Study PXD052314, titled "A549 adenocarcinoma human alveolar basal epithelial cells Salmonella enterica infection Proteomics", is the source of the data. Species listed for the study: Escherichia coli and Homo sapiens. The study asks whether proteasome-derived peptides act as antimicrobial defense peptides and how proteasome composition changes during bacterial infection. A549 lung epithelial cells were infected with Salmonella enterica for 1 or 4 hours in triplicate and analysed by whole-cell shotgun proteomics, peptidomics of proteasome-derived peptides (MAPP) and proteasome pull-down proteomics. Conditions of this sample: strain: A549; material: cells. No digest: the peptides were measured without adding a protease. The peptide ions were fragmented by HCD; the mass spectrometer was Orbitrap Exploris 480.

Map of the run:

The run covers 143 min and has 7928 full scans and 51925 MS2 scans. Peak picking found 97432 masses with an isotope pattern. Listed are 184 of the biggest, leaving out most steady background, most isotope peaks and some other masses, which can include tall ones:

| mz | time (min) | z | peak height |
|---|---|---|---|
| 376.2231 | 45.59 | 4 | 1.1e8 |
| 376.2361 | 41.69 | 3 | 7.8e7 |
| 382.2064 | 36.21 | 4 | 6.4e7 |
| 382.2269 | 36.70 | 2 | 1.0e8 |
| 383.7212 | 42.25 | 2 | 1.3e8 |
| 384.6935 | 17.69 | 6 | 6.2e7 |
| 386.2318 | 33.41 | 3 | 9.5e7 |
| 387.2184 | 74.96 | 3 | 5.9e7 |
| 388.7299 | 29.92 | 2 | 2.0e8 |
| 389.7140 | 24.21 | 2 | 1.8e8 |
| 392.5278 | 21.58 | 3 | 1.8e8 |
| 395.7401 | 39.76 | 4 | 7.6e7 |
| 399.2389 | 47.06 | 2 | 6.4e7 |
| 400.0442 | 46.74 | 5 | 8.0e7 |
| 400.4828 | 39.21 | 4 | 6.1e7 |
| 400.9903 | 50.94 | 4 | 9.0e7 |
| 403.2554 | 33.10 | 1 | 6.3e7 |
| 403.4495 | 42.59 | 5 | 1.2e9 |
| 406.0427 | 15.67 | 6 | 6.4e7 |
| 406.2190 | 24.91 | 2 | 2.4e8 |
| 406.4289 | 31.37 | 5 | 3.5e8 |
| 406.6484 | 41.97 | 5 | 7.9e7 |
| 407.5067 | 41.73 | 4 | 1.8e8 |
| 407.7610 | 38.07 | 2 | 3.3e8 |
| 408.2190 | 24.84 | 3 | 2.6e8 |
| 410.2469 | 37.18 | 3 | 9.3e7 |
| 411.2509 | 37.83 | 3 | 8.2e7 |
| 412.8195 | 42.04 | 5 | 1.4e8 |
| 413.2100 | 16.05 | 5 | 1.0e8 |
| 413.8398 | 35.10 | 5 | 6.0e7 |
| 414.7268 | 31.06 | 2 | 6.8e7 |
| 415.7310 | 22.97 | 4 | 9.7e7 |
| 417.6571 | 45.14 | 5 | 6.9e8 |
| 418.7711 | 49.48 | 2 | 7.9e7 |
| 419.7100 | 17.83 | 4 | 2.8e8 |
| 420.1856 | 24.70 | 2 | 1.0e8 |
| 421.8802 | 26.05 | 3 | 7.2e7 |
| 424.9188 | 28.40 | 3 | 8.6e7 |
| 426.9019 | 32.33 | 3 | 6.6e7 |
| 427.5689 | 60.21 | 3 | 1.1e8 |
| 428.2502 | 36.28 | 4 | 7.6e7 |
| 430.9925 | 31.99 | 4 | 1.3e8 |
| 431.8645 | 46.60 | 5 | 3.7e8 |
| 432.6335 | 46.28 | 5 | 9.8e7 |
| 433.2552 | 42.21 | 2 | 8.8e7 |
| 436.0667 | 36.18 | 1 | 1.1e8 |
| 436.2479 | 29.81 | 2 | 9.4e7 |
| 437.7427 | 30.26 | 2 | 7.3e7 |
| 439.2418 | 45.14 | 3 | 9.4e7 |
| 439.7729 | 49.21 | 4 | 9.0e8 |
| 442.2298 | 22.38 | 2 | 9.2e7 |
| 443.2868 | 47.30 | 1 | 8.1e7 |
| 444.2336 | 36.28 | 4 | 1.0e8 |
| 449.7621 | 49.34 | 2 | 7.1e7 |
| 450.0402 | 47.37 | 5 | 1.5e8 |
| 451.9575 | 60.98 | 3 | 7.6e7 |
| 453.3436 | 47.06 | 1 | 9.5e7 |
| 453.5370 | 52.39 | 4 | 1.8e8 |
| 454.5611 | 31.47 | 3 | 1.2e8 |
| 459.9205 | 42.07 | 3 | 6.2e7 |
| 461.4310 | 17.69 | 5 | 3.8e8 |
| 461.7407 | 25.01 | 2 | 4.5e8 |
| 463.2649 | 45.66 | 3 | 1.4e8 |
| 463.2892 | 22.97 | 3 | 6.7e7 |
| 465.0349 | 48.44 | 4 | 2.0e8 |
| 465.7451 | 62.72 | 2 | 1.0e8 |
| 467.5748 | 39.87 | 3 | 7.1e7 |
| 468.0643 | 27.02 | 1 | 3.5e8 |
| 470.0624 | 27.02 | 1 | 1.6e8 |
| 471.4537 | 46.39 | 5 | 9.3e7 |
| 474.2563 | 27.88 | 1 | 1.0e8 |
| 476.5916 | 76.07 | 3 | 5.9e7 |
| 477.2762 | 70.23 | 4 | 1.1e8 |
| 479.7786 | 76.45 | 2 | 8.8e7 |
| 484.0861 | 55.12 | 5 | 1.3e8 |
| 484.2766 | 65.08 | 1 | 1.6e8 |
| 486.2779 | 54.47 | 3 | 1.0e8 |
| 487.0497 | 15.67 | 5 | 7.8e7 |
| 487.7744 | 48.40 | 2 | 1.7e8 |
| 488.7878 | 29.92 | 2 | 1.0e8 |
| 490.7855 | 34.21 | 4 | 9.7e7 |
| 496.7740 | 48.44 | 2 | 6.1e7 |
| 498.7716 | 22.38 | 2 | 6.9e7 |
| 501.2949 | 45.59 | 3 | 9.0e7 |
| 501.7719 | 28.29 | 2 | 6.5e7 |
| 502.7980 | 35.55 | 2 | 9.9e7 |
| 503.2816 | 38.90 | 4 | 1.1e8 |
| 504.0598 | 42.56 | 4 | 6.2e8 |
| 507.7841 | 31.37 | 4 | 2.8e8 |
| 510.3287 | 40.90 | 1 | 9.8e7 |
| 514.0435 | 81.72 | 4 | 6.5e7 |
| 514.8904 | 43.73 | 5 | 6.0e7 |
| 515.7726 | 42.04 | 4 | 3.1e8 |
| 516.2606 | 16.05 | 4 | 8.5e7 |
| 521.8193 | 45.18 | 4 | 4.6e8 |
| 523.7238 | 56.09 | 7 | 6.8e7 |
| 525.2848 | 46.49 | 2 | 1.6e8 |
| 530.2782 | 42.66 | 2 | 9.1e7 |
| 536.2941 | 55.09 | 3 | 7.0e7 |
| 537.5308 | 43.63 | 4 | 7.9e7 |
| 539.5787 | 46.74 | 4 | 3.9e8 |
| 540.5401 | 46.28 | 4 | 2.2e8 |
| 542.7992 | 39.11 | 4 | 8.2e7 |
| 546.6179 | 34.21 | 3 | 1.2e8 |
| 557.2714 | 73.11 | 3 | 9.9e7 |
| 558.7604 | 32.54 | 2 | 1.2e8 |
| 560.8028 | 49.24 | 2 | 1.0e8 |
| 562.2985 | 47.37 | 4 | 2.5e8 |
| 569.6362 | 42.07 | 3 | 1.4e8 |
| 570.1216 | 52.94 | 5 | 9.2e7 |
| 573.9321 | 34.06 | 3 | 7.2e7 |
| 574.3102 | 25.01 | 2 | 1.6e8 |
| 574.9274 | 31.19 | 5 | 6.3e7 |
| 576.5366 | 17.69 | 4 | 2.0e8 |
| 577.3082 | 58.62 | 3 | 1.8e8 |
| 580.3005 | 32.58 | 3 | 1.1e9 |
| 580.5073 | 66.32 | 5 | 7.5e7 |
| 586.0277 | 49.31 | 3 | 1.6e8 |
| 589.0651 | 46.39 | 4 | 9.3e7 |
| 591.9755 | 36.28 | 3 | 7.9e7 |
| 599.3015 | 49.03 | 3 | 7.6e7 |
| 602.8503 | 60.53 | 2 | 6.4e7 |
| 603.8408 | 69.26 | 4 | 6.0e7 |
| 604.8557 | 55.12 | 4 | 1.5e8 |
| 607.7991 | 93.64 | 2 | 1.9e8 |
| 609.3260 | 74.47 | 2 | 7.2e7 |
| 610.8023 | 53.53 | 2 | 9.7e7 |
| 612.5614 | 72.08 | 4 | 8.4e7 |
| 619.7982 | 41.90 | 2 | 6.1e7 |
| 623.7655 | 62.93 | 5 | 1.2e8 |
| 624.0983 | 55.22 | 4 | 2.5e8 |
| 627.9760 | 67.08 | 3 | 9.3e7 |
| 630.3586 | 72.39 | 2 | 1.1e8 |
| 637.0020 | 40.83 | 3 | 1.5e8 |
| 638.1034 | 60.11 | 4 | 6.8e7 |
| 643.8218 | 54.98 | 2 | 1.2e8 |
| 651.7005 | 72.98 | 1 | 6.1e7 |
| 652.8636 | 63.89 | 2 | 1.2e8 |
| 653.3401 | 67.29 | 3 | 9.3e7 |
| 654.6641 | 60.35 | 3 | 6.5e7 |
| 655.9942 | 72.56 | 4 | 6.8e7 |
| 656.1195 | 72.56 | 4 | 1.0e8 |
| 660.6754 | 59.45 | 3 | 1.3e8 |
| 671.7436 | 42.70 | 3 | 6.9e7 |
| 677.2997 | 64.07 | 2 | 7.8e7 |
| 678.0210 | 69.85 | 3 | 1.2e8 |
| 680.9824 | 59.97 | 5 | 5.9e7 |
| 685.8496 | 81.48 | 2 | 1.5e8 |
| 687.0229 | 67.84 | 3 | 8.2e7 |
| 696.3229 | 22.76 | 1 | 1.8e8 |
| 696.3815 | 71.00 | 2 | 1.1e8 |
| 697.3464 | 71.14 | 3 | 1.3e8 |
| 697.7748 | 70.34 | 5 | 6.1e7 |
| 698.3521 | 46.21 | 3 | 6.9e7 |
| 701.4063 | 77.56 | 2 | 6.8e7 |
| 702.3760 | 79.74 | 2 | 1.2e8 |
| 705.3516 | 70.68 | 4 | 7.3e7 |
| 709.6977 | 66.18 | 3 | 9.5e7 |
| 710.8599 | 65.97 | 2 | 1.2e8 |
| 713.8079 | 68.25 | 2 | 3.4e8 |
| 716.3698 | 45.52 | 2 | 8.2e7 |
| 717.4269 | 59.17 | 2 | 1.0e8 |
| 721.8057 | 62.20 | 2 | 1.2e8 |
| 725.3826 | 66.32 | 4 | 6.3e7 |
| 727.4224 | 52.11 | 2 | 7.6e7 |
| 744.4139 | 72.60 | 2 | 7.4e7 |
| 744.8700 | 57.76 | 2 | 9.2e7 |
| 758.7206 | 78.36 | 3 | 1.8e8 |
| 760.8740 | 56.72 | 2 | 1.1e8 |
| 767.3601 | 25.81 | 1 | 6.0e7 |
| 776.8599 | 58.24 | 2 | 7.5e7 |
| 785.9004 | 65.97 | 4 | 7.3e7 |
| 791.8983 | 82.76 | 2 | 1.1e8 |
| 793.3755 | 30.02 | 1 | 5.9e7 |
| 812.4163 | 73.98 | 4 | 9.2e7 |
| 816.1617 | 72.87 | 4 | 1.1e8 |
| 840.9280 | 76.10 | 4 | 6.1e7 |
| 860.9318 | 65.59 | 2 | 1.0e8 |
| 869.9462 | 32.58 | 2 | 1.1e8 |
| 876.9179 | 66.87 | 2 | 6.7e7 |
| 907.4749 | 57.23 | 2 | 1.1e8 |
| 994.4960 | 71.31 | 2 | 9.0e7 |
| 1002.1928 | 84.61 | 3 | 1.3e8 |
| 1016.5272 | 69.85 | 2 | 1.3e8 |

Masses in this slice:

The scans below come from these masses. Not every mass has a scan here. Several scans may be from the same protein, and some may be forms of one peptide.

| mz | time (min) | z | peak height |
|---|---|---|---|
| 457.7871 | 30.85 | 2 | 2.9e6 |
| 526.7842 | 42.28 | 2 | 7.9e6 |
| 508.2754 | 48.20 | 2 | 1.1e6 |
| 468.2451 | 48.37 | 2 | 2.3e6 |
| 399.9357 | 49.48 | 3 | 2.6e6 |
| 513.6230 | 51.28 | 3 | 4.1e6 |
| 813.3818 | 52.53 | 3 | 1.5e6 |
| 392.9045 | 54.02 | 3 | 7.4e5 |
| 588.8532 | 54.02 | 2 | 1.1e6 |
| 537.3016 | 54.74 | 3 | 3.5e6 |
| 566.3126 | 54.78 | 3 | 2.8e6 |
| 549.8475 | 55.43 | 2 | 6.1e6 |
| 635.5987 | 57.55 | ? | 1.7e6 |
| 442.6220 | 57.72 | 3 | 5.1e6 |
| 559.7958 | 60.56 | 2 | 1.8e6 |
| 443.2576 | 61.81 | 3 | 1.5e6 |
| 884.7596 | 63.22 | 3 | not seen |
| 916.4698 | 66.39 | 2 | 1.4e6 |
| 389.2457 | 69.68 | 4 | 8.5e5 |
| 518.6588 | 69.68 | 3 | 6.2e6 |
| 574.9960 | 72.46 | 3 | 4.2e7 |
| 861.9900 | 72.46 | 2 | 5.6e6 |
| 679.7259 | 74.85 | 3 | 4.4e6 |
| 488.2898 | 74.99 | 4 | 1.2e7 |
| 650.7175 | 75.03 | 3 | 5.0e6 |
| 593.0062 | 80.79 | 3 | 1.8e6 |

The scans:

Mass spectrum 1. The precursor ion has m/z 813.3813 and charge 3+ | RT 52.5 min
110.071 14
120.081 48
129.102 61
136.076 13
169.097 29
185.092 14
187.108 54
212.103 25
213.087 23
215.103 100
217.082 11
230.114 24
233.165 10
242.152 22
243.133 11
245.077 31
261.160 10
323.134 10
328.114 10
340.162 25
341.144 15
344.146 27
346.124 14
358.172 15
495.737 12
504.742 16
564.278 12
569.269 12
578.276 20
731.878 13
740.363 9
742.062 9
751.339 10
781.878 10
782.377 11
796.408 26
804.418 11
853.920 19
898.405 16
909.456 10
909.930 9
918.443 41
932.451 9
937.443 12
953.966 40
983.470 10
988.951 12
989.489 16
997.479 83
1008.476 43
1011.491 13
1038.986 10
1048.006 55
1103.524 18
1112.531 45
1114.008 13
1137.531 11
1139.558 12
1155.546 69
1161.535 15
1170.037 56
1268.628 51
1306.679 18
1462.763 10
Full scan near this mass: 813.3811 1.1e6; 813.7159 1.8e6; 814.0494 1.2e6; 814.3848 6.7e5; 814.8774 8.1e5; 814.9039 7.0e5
Possible identities:
#1 VDETSAEDEGVSQRKFLDGNEL: 0.90
Protein: Chloride intracellular channel protein 1 (CLIC1, O00299)
Assigned peaks:
* 215.103 = b2
* 997.479 = y18++
* 1170.037 = y21++
* 1048.006 = y19++
* 187.108 = a2
* 120.081 = Imm-F
* 1112.531 = y20++
* 918.443 = y16++
* 953.966 = y17++
* 245.077 = int(DE)
* 344.146 = b3
* 796.408 = y14++
* 853.920 = y15++
* 1103.524 = y20-H2O++
* 1306.679 = y11
* 1161.535 = y21-NH3++
* 346.124 = int(DET)
* 937.443 = b17-H2O++
* 243.133 = y2-H2O
* 217.082 = int(DE-CO)
* 1038.986 = y19-H2O++
* 1462.763 = y13
* 233.165 = int(FL-CO)
* 328.114 = int(DET-H2O)
* 261.160 = int(FL)
* 909.930 = y16-NH3++

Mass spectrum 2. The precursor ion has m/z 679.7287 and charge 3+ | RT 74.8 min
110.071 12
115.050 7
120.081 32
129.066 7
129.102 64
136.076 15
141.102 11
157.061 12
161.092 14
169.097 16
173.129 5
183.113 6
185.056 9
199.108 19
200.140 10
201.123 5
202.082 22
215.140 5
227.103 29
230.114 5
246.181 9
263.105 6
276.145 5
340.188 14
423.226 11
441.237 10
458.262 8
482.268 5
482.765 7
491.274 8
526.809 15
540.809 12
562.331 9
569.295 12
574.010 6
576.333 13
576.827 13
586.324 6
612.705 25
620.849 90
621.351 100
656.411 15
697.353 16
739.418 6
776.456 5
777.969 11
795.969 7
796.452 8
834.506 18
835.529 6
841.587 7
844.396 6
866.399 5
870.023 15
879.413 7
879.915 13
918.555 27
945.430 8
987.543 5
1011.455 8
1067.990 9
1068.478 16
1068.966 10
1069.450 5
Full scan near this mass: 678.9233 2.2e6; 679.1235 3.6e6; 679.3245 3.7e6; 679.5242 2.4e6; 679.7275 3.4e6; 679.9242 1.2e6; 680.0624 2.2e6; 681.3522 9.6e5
Possible identities:
#1 SNPALNDNLEKGLLKALKV: 0.90
Protein: Chloride intracellular channel protein 1 (CLIC1, O00299)
Assigned peaks:
* 918.555 = y17++
* 612.705 = y17+++
* 202.082 = b2
* 834.506 = y15++
* 870.023 = y16++
* 777.969 = y14++
* 246.181 = y2
* 185.056 = b2-NH3
* 841.587 = y8

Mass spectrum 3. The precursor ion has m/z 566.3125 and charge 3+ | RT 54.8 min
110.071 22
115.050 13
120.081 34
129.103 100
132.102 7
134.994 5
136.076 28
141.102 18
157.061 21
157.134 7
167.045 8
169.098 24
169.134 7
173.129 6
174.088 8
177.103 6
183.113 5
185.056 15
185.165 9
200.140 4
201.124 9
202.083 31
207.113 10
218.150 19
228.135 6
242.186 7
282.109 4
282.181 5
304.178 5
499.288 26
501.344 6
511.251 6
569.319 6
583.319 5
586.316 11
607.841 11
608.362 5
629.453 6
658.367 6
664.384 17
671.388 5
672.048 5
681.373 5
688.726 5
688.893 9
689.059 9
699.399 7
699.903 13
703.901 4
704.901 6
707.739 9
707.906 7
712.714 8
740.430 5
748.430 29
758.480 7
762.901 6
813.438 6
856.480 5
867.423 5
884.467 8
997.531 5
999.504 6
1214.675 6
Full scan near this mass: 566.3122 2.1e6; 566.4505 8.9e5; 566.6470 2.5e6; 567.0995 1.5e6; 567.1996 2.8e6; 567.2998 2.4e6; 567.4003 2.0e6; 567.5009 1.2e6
Compared with scan 2, the neutral mass is about 340.25 Da lighter. Recurring here: that scan's b2. Shifted by that mass, divided by the ion's charge: that scan's y8 to 501.344 (y5 here), y14++ to 607.841 (y11++ here), y15++ to 664.384 (y12++ here), y16++ to 699.903 (y13++ here), y17++ to 748.430 (y14++ here).
Possible identities:
#1 SNPALNDNLEKGLLKA: 0.90
Protein: Chloride intracellular channel protein 1 (CLIC1, O00299)
Assigned peaks:
* 202.083 = b2
* 748.430 = y14++
* 499.288 = y14+++
* 218.150 = y2
* 664.384 = y12++
* 185.056 = b2-NH3
* 699.903 = y13++
* 607.841 = y11++
* 201.124 = y2-NH3
* 174.088 = a2
* 758.480 = y7
* 1214.675 = y11
* 501.344 = y5
* 511.251 = int(PALND)
* 282.181 = int(PAL)
* 200.140 = y2-H2O
* 282.109 = b3-NH3

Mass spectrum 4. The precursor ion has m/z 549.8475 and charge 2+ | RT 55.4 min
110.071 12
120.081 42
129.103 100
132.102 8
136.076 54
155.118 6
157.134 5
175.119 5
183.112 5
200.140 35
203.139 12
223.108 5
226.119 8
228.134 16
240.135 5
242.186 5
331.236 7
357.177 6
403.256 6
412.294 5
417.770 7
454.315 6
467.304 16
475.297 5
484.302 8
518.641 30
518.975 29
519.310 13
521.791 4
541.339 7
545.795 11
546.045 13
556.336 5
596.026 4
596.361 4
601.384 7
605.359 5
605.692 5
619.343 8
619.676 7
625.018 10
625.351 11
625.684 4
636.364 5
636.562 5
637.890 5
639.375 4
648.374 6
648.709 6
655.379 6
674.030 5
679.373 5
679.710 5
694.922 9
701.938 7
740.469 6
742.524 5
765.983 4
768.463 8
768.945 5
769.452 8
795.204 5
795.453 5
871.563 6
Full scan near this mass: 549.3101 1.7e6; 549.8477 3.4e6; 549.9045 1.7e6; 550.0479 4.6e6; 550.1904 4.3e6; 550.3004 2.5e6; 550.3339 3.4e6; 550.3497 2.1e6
Possible identities:
#1 NLEKGLLKAL: 0.99
Protein: Chloride intracellular channel protein 1 (CLIC1, O00299)
Assigned peaks:
* 200.140 = a2
* 228.134 = b2
* 203.139 = y2
* 768.463 = b7
* 484.302 = b9++
* 132.102 = y1
* 331.236 = y3
* 541.339 = precursor-NH3++
* 871.563 = y8
* 655.379 = b6
* 357.177 = b3
* 740.469 = a7
* 742.524 = y7
* 475.297 = b9-H2O++

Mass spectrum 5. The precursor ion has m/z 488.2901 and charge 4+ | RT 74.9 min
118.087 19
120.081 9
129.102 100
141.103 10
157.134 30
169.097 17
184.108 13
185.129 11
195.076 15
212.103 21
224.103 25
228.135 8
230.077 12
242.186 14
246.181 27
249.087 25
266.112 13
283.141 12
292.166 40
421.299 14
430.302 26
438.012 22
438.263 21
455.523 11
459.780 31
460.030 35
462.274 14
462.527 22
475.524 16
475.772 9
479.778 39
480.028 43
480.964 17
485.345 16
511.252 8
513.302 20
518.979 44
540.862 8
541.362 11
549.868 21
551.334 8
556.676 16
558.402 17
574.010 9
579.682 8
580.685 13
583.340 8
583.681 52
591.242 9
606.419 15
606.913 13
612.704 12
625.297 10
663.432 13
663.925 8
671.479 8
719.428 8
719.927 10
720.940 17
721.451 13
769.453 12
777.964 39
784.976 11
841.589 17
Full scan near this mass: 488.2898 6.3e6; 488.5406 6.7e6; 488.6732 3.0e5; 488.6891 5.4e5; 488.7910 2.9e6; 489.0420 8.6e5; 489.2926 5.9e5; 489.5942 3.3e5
Against scan 2, this peptide measures about 87.03 Da lighter. Recurring here: scan 2's y2, y8, y14++ and y17+++.
Possible identities:
#1 NPALNDNLEKGLLKALKV: 0.99
Protein: Chloride intracellular channel protein 1 (CLIC1, O00299)
Assigned peaks:
* 518.979 = y14+++
* 777.964 = y14++
* 460.030 = y17++++ isotope
* 459.780 = y17++++
* 246.181 = y2
* 430.302 = y4
* 549.868 = y10++
* 212.103 = b2
* 118.087 = y1
* 480.964 = y13+++
* 558.402 = y5
* 720.940 = y13++
* 841.589 = y8
* 485.345 = y9++
* 556.676 = y15+++
* 195.076 = b2-NH3
* 421.299 = y8++
* 663.432 = y12++
* 266.112 = b3-NH3
* 184.108 = a2
* 769.453 = y14-NH3++
* 283.141 = b3
* 612.704 = y17+++
* 625.297 = b6
* 671.479 = y6
* 511.252 = int(PALND)
* 540.862 = y10-H2O++

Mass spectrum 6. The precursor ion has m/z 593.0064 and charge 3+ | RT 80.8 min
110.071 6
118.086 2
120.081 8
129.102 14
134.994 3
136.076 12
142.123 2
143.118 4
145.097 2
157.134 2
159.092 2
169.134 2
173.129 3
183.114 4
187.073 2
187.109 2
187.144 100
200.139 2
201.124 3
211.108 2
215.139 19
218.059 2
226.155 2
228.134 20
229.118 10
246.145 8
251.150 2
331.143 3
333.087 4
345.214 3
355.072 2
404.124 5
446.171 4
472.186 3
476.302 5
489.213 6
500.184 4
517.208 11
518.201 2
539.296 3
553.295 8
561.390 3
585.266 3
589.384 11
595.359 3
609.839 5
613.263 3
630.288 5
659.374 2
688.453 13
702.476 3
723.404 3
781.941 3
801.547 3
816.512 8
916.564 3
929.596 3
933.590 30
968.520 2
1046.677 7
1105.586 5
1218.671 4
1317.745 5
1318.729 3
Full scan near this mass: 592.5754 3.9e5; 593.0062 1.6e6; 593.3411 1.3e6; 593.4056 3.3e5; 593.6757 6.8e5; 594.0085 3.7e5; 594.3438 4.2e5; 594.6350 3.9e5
Possible identities:
#1 TLADCNLLPKLHIVQV: 0.90
Protein: Chloride intracellular channel protein 1 (CLIC1, O00299)
Assigned peaks:
* 187.144 = a2
* 933.590 = y8
* 228.134 = y2-H2O
* 215.139 = b2
* 688.453 = int(PKLHIV)
* 589.384 = int(PKLHI)
* 229.118 = y2-NH3
* 246.145 = y2
* 1046.677 = y9
* 110.071 = Imm-H
* 404.124 = int(ADCN)
* 476.302 = int(PKLH)
* 446.171 = int(DCNL)
* 333.087 = int(DCN)
* 331.143 = int(CNL)
* 595.359 = y5
* 781.941 = y14++
* 916.564 = y8-NH3
* 345.214 = y3
* 187.073 = int(AD)
* 218.059 = int(CN)
* 118.086 = y1
* 251.150 = int(LH)
* 226.155 = int(PK)

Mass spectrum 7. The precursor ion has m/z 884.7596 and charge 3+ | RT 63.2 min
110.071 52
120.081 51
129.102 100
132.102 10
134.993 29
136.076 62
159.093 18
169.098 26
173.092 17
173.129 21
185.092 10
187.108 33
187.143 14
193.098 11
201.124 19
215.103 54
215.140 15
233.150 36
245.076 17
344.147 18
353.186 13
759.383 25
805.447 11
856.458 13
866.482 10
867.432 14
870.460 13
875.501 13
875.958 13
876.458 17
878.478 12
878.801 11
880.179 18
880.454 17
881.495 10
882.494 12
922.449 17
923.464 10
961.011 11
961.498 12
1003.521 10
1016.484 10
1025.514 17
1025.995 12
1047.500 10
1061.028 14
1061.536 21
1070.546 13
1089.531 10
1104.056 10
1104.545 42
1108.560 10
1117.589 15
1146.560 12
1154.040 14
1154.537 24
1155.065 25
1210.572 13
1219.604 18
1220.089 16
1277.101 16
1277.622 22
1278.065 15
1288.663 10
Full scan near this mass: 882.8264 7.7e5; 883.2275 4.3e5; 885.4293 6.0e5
Against scan 1, the neutral mass is about 214.13 Da heavier. The peaks in common include that scan's b2 and b3. Shifted by that mass, divided by the ion's charge: that scan's y16++ to 1025.514 (y18++ here), y17++ to 1061.028 (y19++ here), y18++ to 1104.545 (y20++ here), y19++ to 1155.065 (y21++ here), y20++ to 1219.604 (y22++ here).
Possible identities:
#1 VDETSAEDEGVSQRKFLDGNELTL: 0.90
Protein: Chloride intracellular channel protein 1 (CLIC1, O00299)
Assigned peaks:
* 215.103 = b2
* 120.081 = Imm-F
* 1104.545 = y20++
* 233.150 = y2
* 187.108 = a2
* 1155.065 = y21++
* 1154.537 = b21++ isotope
* 1061.536 = y19++ isotope
* 1219.604 = y22++
* 344.147 = b3
* 1025.514 = y18++
* 1277.101 = y23++
* 215.140 = y2-H2O
* 1061.028 = y19++
* 1154.040 = b21++
* 1210.572 = b22++
* 1146.560 = y21-NH3++
* 1003.521 = y9-H2O
* 132.102 = y1

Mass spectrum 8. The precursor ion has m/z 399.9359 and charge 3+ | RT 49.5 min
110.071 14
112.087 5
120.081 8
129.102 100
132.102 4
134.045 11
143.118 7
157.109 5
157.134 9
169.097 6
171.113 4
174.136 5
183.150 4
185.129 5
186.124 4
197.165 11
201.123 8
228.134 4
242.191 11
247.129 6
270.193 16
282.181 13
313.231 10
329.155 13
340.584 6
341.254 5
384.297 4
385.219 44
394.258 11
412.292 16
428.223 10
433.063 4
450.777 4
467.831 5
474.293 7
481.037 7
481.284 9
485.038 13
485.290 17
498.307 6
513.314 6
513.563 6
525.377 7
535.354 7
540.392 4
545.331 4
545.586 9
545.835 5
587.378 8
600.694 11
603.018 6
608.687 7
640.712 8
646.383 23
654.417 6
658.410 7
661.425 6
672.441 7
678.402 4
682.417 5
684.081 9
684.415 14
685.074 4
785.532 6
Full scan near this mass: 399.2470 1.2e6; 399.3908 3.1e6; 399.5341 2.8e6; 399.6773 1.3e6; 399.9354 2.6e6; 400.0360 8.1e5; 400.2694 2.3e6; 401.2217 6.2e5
Possible identities:
#1 KGLLKALKVLD: 0.99
Protein: Chloride intracellular channel protein 1 (CLIC1, O00299)
Assigned peaks:
* 412.292 = b4
* 282.181 = b3-NH3
* 134.045 = y1
* 394.258 = precursor-NH3+++
* 587.378 = y5
* 658.410 = y6
* 535.354 = y10++
* 474.293 = y4
* 247.129 = y2
* 169.097 = b2-NH3
* 467.831 = b9-NH3++
* 540.392 = b5
* 384.297 = a4
* 186.124 = b2

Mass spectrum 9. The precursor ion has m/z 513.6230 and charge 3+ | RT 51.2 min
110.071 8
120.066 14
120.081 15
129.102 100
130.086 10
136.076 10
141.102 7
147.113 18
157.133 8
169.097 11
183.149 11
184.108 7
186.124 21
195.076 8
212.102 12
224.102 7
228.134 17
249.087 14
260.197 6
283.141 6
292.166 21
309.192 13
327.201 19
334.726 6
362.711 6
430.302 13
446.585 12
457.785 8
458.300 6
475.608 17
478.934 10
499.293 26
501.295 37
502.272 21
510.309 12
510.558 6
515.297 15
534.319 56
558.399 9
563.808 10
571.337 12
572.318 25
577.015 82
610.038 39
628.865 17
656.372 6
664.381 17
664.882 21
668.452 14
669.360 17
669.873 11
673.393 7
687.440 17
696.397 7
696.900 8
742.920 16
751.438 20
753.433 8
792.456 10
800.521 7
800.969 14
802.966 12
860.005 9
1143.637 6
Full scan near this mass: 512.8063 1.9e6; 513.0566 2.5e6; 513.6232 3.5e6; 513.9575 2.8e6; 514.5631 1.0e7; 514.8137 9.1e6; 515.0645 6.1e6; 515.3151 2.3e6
Relative to scan 5, this peptide measures about 411.28 Da lighter. The peaks in common include that scan's b2 and b3. Shifted by that mass, divided by the ion's charge: scan 5's y5 to 147.113 (y1 here), y6 to 260.197 (y2 here), y8 to 430.302 (y4 here), y12++ to 457.785 (y8++ here), y13++ to 515.297 (y9++ here).
Possible identities:
#1 NPALNDNLEKGLLK: 0.99
Protein: Chloride intracellular channel protein 1 (CLIC1, O00299)
Assigned peaks:
* 129.102 = y1-H2O
* 572.318 = y10++
* 664.882 = y12++ isotope
* 147.113 = y1
* 687.440 = y6
* 664.381 = y12++
* 475.608 = y13+++
* 628.865 = y11++
* 515.297 = y9++
* 430.302 = y4
* 212.102 = b2
* 130.086 = y1-NH3
* 563.808 = y10-NH3++
* 558.399 = y5
* 457.785 = y8++
* 195.076 = b2-NH3
* 184.108 = a2
* 800.521 = y7
* 260.197 = y2
* 1143.637 = y10
* 283.141 = b3

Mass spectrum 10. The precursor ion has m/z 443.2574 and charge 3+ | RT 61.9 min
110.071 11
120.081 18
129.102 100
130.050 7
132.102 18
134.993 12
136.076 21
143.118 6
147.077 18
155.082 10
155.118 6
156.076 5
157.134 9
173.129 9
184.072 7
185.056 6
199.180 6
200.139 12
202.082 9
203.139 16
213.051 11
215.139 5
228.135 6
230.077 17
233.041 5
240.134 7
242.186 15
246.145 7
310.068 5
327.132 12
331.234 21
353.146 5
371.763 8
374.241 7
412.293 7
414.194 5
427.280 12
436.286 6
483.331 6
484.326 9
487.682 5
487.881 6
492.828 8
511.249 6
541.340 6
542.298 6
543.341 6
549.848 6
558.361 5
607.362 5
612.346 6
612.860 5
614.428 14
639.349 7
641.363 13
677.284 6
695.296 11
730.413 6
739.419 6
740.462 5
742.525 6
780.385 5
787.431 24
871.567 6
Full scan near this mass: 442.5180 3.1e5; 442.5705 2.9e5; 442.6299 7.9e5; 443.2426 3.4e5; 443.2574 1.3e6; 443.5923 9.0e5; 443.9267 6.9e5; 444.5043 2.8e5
Compared with scan 4, this peptide measures about 229.07 Da heavier. Shared peaks include scan 4's y1, y2, y3, y7 and y8.
Possible identities:
#1 NDNLEKGLLKAL: 0.99
Protein: Chloride intracellular channel protein 1 (CLIC1, O00299)
Assigned peaks:
* 331.234 = y3
* 132.102 = y1
* 230.077 = b2
* 203.139 = y2
* 614.428 = y6
* 427.280 = y8-H2O++
* 213.051 = b2-NH3
* 202.082 = a2
* 492.828 = y9++
* 371.763 = y7++
* 412.293 = int(KGLL)
* 742.525 = y7
* 436.286 = y8++
* 541.340 = y10-NH3++
* 549.848 = y10++
* 871.567 = y8
* 607.362 = y11++

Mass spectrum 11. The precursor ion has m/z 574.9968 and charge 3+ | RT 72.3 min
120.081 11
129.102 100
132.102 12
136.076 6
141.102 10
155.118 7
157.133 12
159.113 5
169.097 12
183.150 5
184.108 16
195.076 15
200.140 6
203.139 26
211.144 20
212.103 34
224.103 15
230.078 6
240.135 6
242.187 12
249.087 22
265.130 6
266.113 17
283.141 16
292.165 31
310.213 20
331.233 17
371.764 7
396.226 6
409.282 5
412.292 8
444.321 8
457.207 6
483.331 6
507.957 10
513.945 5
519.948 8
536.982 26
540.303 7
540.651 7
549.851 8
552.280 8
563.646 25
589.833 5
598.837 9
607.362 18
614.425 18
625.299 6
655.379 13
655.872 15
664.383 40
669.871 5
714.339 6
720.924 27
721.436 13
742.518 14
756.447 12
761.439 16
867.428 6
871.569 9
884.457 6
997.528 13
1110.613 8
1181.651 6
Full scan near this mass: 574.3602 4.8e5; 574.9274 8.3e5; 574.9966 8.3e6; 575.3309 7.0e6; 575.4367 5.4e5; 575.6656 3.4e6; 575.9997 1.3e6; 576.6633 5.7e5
Compared with scan 9, the neutral mass is about 184.12 Da heavier. Recurring here: scan 9's b2 and b3. Shifted by that mass: that scan's y1 to 331.233 (y3 here), y2 to 444.321 (y4 here), y4 to 614.425 (y6 here), y5 to 742.518 (y7 here), y6 to 871.569 (y8 here).
Possible identities:
#1 NPALNDNLEKGLLKAL: 0.99
Protein: Chloride intracellular channel protein 1 (CLIC1, O00299)
Assigned peaks:
* 664.383 = y12++
* 212.103 = b2
* 720.924 = y13++
* 536.982 = y15+++
* 203.139 = y2
* 607.362 = y11++
* 614.425 = y6
* 331.233 = y3
* 266.113 = b3-NH3
* 283.141 = b3
* 184.108 = a2
* 655.872 = y12-NH3++
* 195.076 = b2-NH3
* 742.518 = y7
* 655.379 = y12-H2O++
* 756.447 = y14++
* 242.187 = int(LK)
* 169.097 = int(PA)
* 132.102 = y1
* 141.102 = int(PA-CO)
* 871.569 = y8
* 412.292 = int(KGLL)
* 444.321 = y4
* 549.851 = y10++
* 371.764 = y7++
* 230.078 = int(ND)
* 265.130 = b3-H2O
* 396.226 = b4
* 457.207 = int(LNDN)
* 200.140 = int(KA)
* 625.299 = b6

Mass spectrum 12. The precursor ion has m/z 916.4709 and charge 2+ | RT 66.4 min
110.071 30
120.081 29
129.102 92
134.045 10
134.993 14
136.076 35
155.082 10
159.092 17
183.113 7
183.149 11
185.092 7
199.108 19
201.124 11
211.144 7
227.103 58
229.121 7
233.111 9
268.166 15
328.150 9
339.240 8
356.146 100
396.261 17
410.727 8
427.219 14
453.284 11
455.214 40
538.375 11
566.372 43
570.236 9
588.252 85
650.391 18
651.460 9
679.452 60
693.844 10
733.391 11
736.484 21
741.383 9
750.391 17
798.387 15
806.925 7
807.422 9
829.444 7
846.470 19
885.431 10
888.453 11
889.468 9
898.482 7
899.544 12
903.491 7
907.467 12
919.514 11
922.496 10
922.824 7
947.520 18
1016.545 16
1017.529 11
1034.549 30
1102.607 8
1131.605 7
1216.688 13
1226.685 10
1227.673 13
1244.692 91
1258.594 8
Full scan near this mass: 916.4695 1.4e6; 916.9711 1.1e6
Possible identities:
#1 KVLDNYLTSPLPEEVD: 0.99
Protein: Chloride intracellular channel protein 1 (CLIC1, O00299)
Assigned peaks:
* 356.146 = int(PEE)
* 1244.692 = b11
* 588.252 = y5
* 455.214 = int(PEEV)
* 136.076 = Imm-Y
* 1034.549 = b9
* 846.470 = b7
* 947.520 = b8
* 1016.545 = b9-H2O
* 798.387 = y7
* 1227.673 = b11-NH3
* 1216.688 = a11
* 907.467 = precursor-H2O++
* 1017.529 = b9-NH3
* 733.391 = b6
* 885.431 = y8
* 1226.685 = b11-H2O
* 134.045 = y1
* 233.111 = y2
* 570.236 = y5-H2O
* 1131.605 = b10
* 211.144 = b2-NH3
* 829.444 = b7-NH3

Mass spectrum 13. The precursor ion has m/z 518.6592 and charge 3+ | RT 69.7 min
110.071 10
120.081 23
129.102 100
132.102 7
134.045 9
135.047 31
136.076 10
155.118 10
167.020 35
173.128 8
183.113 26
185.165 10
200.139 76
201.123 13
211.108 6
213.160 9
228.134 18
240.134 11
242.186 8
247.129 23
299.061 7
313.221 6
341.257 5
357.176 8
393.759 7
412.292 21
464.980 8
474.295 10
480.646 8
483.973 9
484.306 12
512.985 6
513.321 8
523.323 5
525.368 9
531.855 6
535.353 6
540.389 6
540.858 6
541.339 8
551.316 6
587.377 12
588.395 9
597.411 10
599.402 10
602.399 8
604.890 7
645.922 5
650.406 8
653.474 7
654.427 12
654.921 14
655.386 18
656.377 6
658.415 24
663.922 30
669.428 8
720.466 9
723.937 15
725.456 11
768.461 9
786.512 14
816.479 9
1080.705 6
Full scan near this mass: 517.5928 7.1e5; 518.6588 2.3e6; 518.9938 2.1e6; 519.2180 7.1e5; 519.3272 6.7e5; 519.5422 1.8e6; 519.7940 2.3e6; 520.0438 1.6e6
Relative to scan 8, the neutral mass is about 356.17 Da heavier. The peaks in common include that scan's y1, y2, y4, y5, y6 and y10++. Shifted by that mass: scan 8's b4 to 768.461 (b7 here).
Possible identities:
#1 NLEKGLLKALKVLD: 0.99
Protein: Chloride intracellular channel protein 1 (CLIC1, O00299)
Assigned peaks:
* 200.139 = a2
* 663.922 = y12++
* 658.415 = y6
* 247.129 = y2
* 412.292 = int(KGLL)
* 655.386 = b6
* 228.134 = b2
* 786.512 = y7
* 654.921 = y12-H2O++
* 654.427 = b12++
* 484.306 = b9++
* 587.377 = y5
* 599.402 = y11++
* 474.295 = y4
* 768.461 = b7
* 720.466 = y13++
* 134.045 = y1
* 480.646 = y13+++
* 357.176 = b3
* 513.321 = precursor-NH3+++ isotope
* 604.890 = b11++
* 393.759 = y7++
* 535.353 = y10++
* 512.985 = precursor-NH3+++
* 211.108 = b2-NH3
* 341.257 = int(LKV)

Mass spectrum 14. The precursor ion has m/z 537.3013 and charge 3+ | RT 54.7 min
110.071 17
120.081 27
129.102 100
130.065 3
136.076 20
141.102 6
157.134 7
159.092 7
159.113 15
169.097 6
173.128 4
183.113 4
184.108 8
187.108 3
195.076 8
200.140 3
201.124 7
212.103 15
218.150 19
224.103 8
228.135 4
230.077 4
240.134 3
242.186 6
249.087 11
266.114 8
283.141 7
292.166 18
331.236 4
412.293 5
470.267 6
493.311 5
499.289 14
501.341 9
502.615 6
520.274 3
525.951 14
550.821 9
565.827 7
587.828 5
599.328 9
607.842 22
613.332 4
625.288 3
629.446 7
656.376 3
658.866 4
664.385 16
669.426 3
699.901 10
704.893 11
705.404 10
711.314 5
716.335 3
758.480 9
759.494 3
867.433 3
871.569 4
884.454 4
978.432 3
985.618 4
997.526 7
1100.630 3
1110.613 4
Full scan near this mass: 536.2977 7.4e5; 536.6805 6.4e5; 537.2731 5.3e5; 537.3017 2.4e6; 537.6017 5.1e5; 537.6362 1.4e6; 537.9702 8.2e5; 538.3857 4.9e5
Relative to scan 9, this peptide measures about 71.03 Da heavier. Recurring here: that scan's b2 and b3. Shifted by that mass: that scan's y1 to 218.150 (y2 here), y2 to 331.236 (y3 here), y4 to 501.341 (y5 here), y5 to 629.446 (y6 here), y6 to 758.480 (y7 here).
Possible identities:
#1 NPALNDNLEKGLLKA: 0.99
Protein: Chloride intracellular channel protein 1 (CLIC1, O00299)
Assigned peaks:
* 607.842 = y11++
* 218.150 = y2
* 664.385 = y12++
* 212.103 = b2
* 499.289 = y14+++
* 699.901 = y13++
* 599.328 = y11-NH3++
* 550.821 = y10++
* 501.341 = y5
* 758.480 = y7
* 266.114 = b3-NH3
* 195.076 = b2-NH3
* 184.108 = a2
* 283.141 = b3
* 201.124 = y2-NH3
* 629.446 = y6
* 412.293 = int(KGLL)
* 493.311 = y9++
* 871.569 = y8
* 331.236 = y3
* 985.618 = y9
* 1100.630 = y10
* 625.288 = b6
* 200.140 = y2-H2O

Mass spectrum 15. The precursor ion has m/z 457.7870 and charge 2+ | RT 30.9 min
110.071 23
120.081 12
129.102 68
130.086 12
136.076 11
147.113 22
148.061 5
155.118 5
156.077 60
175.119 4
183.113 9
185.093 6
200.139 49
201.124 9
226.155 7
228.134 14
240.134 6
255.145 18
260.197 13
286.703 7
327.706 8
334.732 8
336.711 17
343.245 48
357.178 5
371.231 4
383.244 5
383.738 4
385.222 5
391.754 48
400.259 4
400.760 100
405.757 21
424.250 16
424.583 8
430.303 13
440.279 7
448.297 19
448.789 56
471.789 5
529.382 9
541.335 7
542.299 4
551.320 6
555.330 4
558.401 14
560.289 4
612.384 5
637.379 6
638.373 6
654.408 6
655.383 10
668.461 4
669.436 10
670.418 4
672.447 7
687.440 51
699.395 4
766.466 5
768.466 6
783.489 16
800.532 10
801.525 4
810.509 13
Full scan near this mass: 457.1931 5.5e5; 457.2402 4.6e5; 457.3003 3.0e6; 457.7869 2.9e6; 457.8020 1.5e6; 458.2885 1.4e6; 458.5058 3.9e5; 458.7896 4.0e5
Relative to scan 4, the neutral mass is about 184.12 Da lighter. Shared peaks include that scan's b2, b3, b6 and b7. Shifted by that mass: that scan's y3 to 147.113 (y1 here), y7 to 558.401 (y5 here), y8 to 687.440 (y6 here).
Possible identities:
#1 NLEKGLLK: 0.99
Protein: Chloride intracellular channel protein 1 (CLIC1, O00299)
Assigned peaks:
* 400.760 = y7++
* 129.102 = y1-H2O
* 448.789 = precursor-H2O++
* 687.440 = y6
* 200.139 = a2
* 391.754 = y7-H2O++
* 147.113 = y1
* 783.489 = y7-NH3
* 558.401 = y5
* 228.134 = b2
* 260.197 = y2
* 430.303 = y4
* 130.086 = y1-NH3
* 800.532 = y7
* 655.383 = b6
* 669.436 = y6-H2O
* 768.466 = b7
* 637.379 = b6-H2O
* 357.178 = b3
* 542.299 = b5
* 670.418 = y6-NH3
* 371.231 = int(LEK)

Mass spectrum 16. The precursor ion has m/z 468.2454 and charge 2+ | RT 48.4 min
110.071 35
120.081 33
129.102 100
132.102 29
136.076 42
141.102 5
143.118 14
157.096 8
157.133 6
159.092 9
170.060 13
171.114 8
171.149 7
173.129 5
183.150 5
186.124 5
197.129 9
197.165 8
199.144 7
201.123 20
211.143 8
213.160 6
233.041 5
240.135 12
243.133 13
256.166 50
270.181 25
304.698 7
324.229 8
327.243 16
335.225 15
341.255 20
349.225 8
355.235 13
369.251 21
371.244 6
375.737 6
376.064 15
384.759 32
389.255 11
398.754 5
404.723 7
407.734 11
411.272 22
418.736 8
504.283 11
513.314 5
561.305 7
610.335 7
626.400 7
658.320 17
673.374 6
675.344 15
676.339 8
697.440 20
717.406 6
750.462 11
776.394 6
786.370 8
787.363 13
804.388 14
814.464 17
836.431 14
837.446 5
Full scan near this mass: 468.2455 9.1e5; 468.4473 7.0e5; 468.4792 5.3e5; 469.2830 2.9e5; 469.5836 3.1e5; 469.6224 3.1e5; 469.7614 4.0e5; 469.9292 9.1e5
Possible identities:
#1 KFLDGNEL: 0.99
Protein: Chloride intracellular channel protein 1 (CLIC1, O00299)
Assigned peaks:
* 120.081 = Imm-F
* 132.102 = y1
* 658.320 = b6-NH3
* 675.344 = b6
* 804.388 = b7
* 787.363 = b7-NH3
* 243.133 = y2-H2O
* 504.283 = b4
* 389.255 = b3
* 561.305 = b5
* 371.244 = b3-H2O
* 776.394 = a7

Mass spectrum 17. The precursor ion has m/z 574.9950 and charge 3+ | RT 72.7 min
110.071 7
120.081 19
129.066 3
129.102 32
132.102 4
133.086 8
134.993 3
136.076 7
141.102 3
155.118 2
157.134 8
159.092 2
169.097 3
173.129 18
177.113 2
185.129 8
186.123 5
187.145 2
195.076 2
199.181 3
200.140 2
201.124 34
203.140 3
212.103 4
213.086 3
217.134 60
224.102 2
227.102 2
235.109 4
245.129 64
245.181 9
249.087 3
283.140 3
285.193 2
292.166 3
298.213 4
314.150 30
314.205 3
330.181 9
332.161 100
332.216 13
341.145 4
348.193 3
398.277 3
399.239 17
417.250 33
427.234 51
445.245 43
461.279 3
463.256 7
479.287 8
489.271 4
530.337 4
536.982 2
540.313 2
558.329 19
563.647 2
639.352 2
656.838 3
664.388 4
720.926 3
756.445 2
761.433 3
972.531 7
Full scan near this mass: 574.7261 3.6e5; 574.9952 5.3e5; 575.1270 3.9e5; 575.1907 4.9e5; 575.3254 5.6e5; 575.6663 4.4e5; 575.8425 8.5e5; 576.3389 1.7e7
The same precursor as scan 11 and at about the same time. Shared peaks include scan 11's b2, b3, y1, y2, y12++, y13++, y14++ and y15+++.
Possible identities:
#1 NPALNDNLEKGLLKAL: 0.90
Protein: Chloride intracellular channel protein 1 (CLIC1, O00299)
Assigned peaks:
* 185.129 = y2-H2O
* 212.103 = b2
* 132.102 = y1
* 664.388 = y12++
* 203.140 = y2
* 720.926 = y13++
* 314.205 = y3-NH3
* 283.140 = b3
* 536.982 = y15+++
* 195.076 = b2-NH3
* 756.445 = y14++

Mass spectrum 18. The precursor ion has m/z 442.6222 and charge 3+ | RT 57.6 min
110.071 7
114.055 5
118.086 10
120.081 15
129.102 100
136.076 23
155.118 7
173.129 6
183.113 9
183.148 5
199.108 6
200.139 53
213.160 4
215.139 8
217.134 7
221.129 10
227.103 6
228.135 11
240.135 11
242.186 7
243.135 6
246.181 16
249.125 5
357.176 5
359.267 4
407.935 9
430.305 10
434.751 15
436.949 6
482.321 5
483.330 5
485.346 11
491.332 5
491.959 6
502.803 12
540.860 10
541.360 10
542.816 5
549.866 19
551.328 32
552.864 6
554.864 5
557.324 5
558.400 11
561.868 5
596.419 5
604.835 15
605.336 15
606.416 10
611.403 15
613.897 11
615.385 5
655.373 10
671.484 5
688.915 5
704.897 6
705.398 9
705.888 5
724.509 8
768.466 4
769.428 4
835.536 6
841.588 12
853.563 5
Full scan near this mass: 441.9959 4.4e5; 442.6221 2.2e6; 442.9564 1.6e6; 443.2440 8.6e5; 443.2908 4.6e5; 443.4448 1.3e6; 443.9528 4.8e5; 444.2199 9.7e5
Against scan 4, the neutral mass is about 227.16 Da heavier. Recurring here: that scan's b2, b3, b6 and b7. Shifted by that mass: scan 4's y1 to 359.267 (y3 here), y2 to 430.305 (y4 here), y3 to 558.400 (y5 here).
Possible identities:
#1 NLEKGLLKALKV: 0.99
Protein: Chloride intracellular channel protein 1 (CLIC1, O00299)
Assigned peaks:
* 200.139 = a2
* 549.866 = y10++
* 246.181 = y2
* 841.588 = y8
* 228.135 = b2
* 558.400 = y5
* 485.346 = y9++
* 118.086 = y1
* 541.360 = y5-NH3
* 430.305 = y4
* 655.373 = b6
* 606.416 = y11++
* 540.860 = y10-H2O++
* 436.949 = precursor-NH3+++
* 243.135 = b4++
* 671.484 = y6
* 357.176 = b3
* 359.267 = y3
* 768.466 = b7

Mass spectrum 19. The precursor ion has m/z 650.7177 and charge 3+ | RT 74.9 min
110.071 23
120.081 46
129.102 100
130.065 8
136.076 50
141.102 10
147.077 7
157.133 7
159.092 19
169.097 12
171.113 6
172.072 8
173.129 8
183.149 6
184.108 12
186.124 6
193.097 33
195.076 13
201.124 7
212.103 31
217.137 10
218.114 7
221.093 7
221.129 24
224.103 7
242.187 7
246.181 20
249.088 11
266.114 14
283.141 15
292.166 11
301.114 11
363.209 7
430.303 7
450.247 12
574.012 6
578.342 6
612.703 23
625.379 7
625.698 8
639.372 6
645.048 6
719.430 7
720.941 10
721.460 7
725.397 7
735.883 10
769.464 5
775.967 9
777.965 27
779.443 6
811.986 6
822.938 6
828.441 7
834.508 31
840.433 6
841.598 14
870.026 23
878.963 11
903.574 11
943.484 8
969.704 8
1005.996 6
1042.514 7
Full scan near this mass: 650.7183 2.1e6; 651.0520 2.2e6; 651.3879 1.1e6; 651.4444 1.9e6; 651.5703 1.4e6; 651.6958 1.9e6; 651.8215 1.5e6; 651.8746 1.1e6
The same neutral mass as scan 5, in a different charge state and at about the same time. Shared peaks include scan 5's b2, b3, y2, y4, y13++, y14++ and y17+++.
Possible identities:
#1 NPALNDNLEKGLLKALKV: 0.90
Protein: Chloride intracellular channel protein 1 (CLIC1, O00299)
Assigned peaks:
* 834.508 = y15++
* 212.103 = b2
* 777.965 = y14++
* 870.026 = y16++
* 612.703 = y17+++
* 246.181 = y2
* 283.141 = b3
* 266.114 = b3-NH3
* 195.076 = b2-NH3
* 184.108 = a2
* 720.941 = y13++
* 430.303 = y4
* 645.048 = precursor-NH3+++

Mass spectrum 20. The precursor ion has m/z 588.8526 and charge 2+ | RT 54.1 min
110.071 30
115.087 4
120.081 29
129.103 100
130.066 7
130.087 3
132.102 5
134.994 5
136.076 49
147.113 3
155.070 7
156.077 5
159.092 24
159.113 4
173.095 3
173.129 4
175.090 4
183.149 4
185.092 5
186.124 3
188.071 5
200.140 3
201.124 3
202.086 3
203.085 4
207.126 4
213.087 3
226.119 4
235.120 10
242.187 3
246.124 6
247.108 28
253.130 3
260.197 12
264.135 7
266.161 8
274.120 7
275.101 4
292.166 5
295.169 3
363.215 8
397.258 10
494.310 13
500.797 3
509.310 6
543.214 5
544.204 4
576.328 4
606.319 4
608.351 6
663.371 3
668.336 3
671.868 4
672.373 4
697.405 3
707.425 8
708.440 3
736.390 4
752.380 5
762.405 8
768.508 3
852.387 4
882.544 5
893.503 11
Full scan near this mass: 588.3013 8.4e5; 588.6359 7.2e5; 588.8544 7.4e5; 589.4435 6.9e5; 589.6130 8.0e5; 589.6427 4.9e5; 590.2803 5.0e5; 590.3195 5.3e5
Possible identities:
#1 KALKVLDNYL: 0.90
Protein: Chloride intracellular channel protein 1 (CLIC1, O00299)
Assigned peaks:
* 136.076 = Imm-Y
* 882.544 = b8
* 132.102 = y1
* 736.390 = y6
* 295.169 = y2
* 200.140 = b2

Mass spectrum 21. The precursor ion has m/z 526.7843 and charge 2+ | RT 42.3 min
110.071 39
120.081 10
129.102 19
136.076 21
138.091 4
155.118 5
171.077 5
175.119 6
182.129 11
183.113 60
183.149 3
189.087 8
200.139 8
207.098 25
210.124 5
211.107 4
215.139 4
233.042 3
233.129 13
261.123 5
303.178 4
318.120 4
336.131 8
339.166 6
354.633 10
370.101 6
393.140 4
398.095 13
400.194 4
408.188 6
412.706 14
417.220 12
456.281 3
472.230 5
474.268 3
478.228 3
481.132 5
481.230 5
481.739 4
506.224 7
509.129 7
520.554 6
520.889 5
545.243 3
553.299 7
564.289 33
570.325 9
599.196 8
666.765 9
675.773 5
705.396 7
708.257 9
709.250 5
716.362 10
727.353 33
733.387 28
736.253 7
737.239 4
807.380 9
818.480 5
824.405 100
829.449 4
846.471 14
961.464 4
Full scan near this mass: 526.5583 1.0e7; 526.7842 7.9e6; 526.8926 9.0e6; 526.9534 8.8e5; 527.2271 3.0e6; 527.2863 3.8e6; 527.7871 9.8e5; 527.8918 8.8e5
Possible identities:
#1 KVLDNYLTS: 0.99
Protein: Chloride intracellular channel protein 1 (CLIC1, O00299)
Assigned peaks:
* 733.387 = b6
* 207.098 = y2
* 136.076 = Imm-Y
* 846.471 = b7
* 716.362 = b6-NH3
* 570.325 = b5
* 189.087 = y2-H2O
* 553.299 = b5-NH3
* 705.396 = a6
* 818.480 = a7
* 829.449 = b7-NH3
* 474.268 = b8++
* 456.281 = b4

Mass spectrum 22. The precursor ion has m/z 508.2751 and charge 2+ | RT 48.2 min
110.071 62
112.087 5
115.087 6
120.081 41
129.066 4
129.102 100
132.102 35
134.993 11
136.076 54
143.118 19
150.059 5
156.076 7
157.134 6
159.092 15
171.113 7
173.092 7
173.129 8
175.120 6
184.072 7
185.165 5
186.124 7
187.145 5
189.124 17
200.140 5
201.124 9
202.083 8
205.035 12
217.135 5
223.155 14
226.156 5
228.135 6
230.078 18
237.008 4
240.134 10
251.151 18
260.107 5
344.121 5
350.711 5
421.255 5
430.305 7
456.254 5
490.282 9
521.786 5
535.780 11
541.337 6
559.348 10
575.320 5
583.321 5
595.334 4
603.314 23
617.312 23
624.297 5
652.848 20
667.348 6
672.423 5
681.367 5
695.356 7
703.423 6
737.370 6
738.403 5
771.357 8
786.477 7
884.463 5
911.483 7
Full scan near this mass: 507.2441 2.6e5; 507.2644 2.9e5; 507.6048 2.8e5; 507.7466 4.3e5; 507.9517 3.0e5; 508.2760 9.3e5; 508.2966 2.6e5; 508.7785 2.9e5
Relative to scan 10, the neutral mass is about 312.21 Da lighter. Recurring here: scan 10's b2 and y1. Shifted by that mass: that scan's y7 to 430.305 (y4 here), y8 to 559.348 (y5 here).
Possible identities:
#1 NDNLEKGLL: 0.90
Protein: Chloride intracellular channel protein 1 (CLIC1, O00299)
Assigned peaks:
* 132.102 = y1
* 230.078 = b2
* 559.348 = y5
* 202.083 = a2
* 771.357 = b7
* 786.477 = y7
* 430.305 = y4
* 541.337 = y5-H2O
* 344.121 = b3
* 884.463 = b8
* 672.423 = y6

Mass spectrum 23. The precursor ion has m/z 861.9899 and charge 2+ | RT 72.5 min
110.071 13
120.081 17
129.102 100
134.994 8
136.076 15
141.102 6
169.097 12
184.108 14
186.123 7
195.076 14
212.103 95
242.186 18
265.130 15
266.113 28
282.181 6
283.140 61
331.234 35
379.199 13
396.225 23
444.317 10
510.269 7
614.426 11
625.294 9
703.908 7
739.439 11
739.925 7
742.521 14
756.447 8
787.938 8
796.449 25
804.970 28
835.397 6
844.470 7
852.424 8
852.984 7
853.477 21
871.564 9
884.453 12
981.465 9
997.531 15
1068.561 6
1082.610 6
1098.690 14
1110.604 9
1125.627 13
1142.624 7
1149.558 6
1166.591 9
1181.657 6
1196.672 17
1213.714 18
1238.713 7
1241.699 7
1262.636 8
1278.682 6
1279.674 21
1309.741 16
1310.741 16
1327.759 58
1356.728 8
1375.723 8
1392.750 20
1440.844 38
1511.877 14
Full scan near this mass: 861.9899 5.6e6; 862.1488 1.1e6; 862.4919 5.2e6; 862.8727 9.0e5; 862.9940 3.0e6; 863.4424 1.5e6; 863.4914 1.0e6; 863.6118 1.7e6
Same neutral mass as scan 17, in a different charge state and at about the same time. The peaks in common include that scan's b2, b3 and y14++.
Possible identities:
#1 NPALNDNLEKGLLKAL: 0.99
Protein: Chloride intracellular channel protein 1 (CLIC1, O00299)
Assigned peaks:
* 212.103 = b2
* 283.140 = b3
* 1327.759 = y12
* 1440.844 = y13
* 331.234 = y3
* 266.113 = b3-NH3
* 804.970 = y15++
* 796.449 = b15++
* 396.225 = b4
* 1279.674 = b12
* 853.477 = precursor-NH3++
* 1392.750 = b13
* 1213.714 = y11
* 242.186 = int(LK)
* 1310.741 = y12-NH3
* 1309.741 = y12-H2O
* 265.130 = b3-H2O
* 1511.877 = y14
* 1098.690 = y10
* 195.076 = b2-NH3
* 742.521 = y7
* 184.108 = a2
* 379.199 = b4-NH3
* 169.097 = int(PA)
* 614.426 = y6
* 444.317 = y4
* 625.294 = b6
* 1166.591 = b11
* 871.564 = y8
* 981.465 = b9
* 852.424 = b8
* 1262.636 = b12-NH3
* 787.938 = b15-NH3++
* 1375.723 = b13-NH3
* 756.447 = y14++
* 852.984 = precursor-H2O++
* 186.123 = int(KG)
* 510.269 = b5
* 835.397 = b8-NH3
* 1149.558 = b11-NH3
* 141.102 = int(PA-CO)
* 282.181 = int(PAL)

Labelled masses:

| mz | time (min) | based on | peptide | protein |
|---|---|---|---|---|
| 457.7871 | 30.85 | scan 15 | NLEKGLLK | CLIC1 |
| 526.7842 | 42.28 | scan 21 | KVLDNYLTS | CLIC1 |
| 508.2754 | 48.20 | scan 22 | NDNLEKGLL | CLIC1 |
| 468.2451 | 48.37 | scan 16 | KFLDGNEL | CLIC1 |
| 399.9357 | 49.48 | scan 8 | KGLLKALKVLD | CLIC1 |
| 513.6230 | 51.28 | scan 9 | NPALNDNLEKGLLK | CLIC1 |
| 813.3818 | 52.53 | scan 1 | VDETSAEDEGVSQRKFLDGNEL | CLIC1 |
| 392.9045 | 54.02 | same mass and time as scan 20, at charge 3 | KALKVLDNYL | CLIC1 |
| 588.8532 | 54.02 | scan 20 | KALKVLDNYL | CLIC1 |
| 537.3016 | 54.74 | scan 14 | NPALNDNLEKGLLKA | CLIC1 |
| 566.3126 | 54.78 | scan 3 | SNPALNDNLEKGLLKA | CLIC1 |
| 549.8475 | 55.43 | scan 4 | NLEKGLLKAL | CLIC1 |
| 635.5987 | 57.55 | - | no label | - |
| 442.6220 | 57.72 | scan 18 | NLEKGLLKALKV | CLIC1 |
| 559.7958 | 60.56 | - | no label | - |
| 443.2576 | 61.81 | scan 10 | NDNLEKGLLKAL | CLIC1 |
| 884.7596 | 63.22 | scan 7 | VDETSAEDEGVSQRKFLDGNELTL | CLIC1 |
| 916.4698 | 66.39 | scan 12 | KVLDNYLTSPLPEEVD | CLIC1 |
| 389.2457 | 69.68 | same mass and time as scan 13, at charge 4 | NLEKGLLKALKVLD | CLIC1 |
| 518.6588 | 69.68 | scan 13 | NLEKGLLKALKVLD | CLIC1 |
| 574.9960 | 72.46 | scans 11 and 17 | NPALNDNLEKGLLKAL | CLIC1 |
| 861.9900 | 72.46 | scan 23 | NPALNDNLEKGLLKAL | CLIC1 |
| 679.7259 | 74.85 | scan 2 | SNPALNDNLEKGLLKALKV | CLIC1 |
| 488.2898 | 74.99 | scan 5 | NPALNDNLEKGLLKALKV | CLIC1 |
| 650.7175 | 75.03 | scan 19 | NPALNDNLEKGLLKALKV | CLIC1 |
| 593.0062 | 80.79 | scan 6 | TLADCNLLPKLHIVQV | CLIC1 |

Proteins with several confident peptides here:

- Scans 1, 2, 3, 4, 5, 6, 7, 8, 9, 10, 11, 12, 13, 14, 15, 16, 17, 18, 19, 20, 21, 22 and 23: 20 peptides of Chloride intracellular channel protein 1 (CLIC1, O00299). These scans cover residues 121-189 of its 241 residues.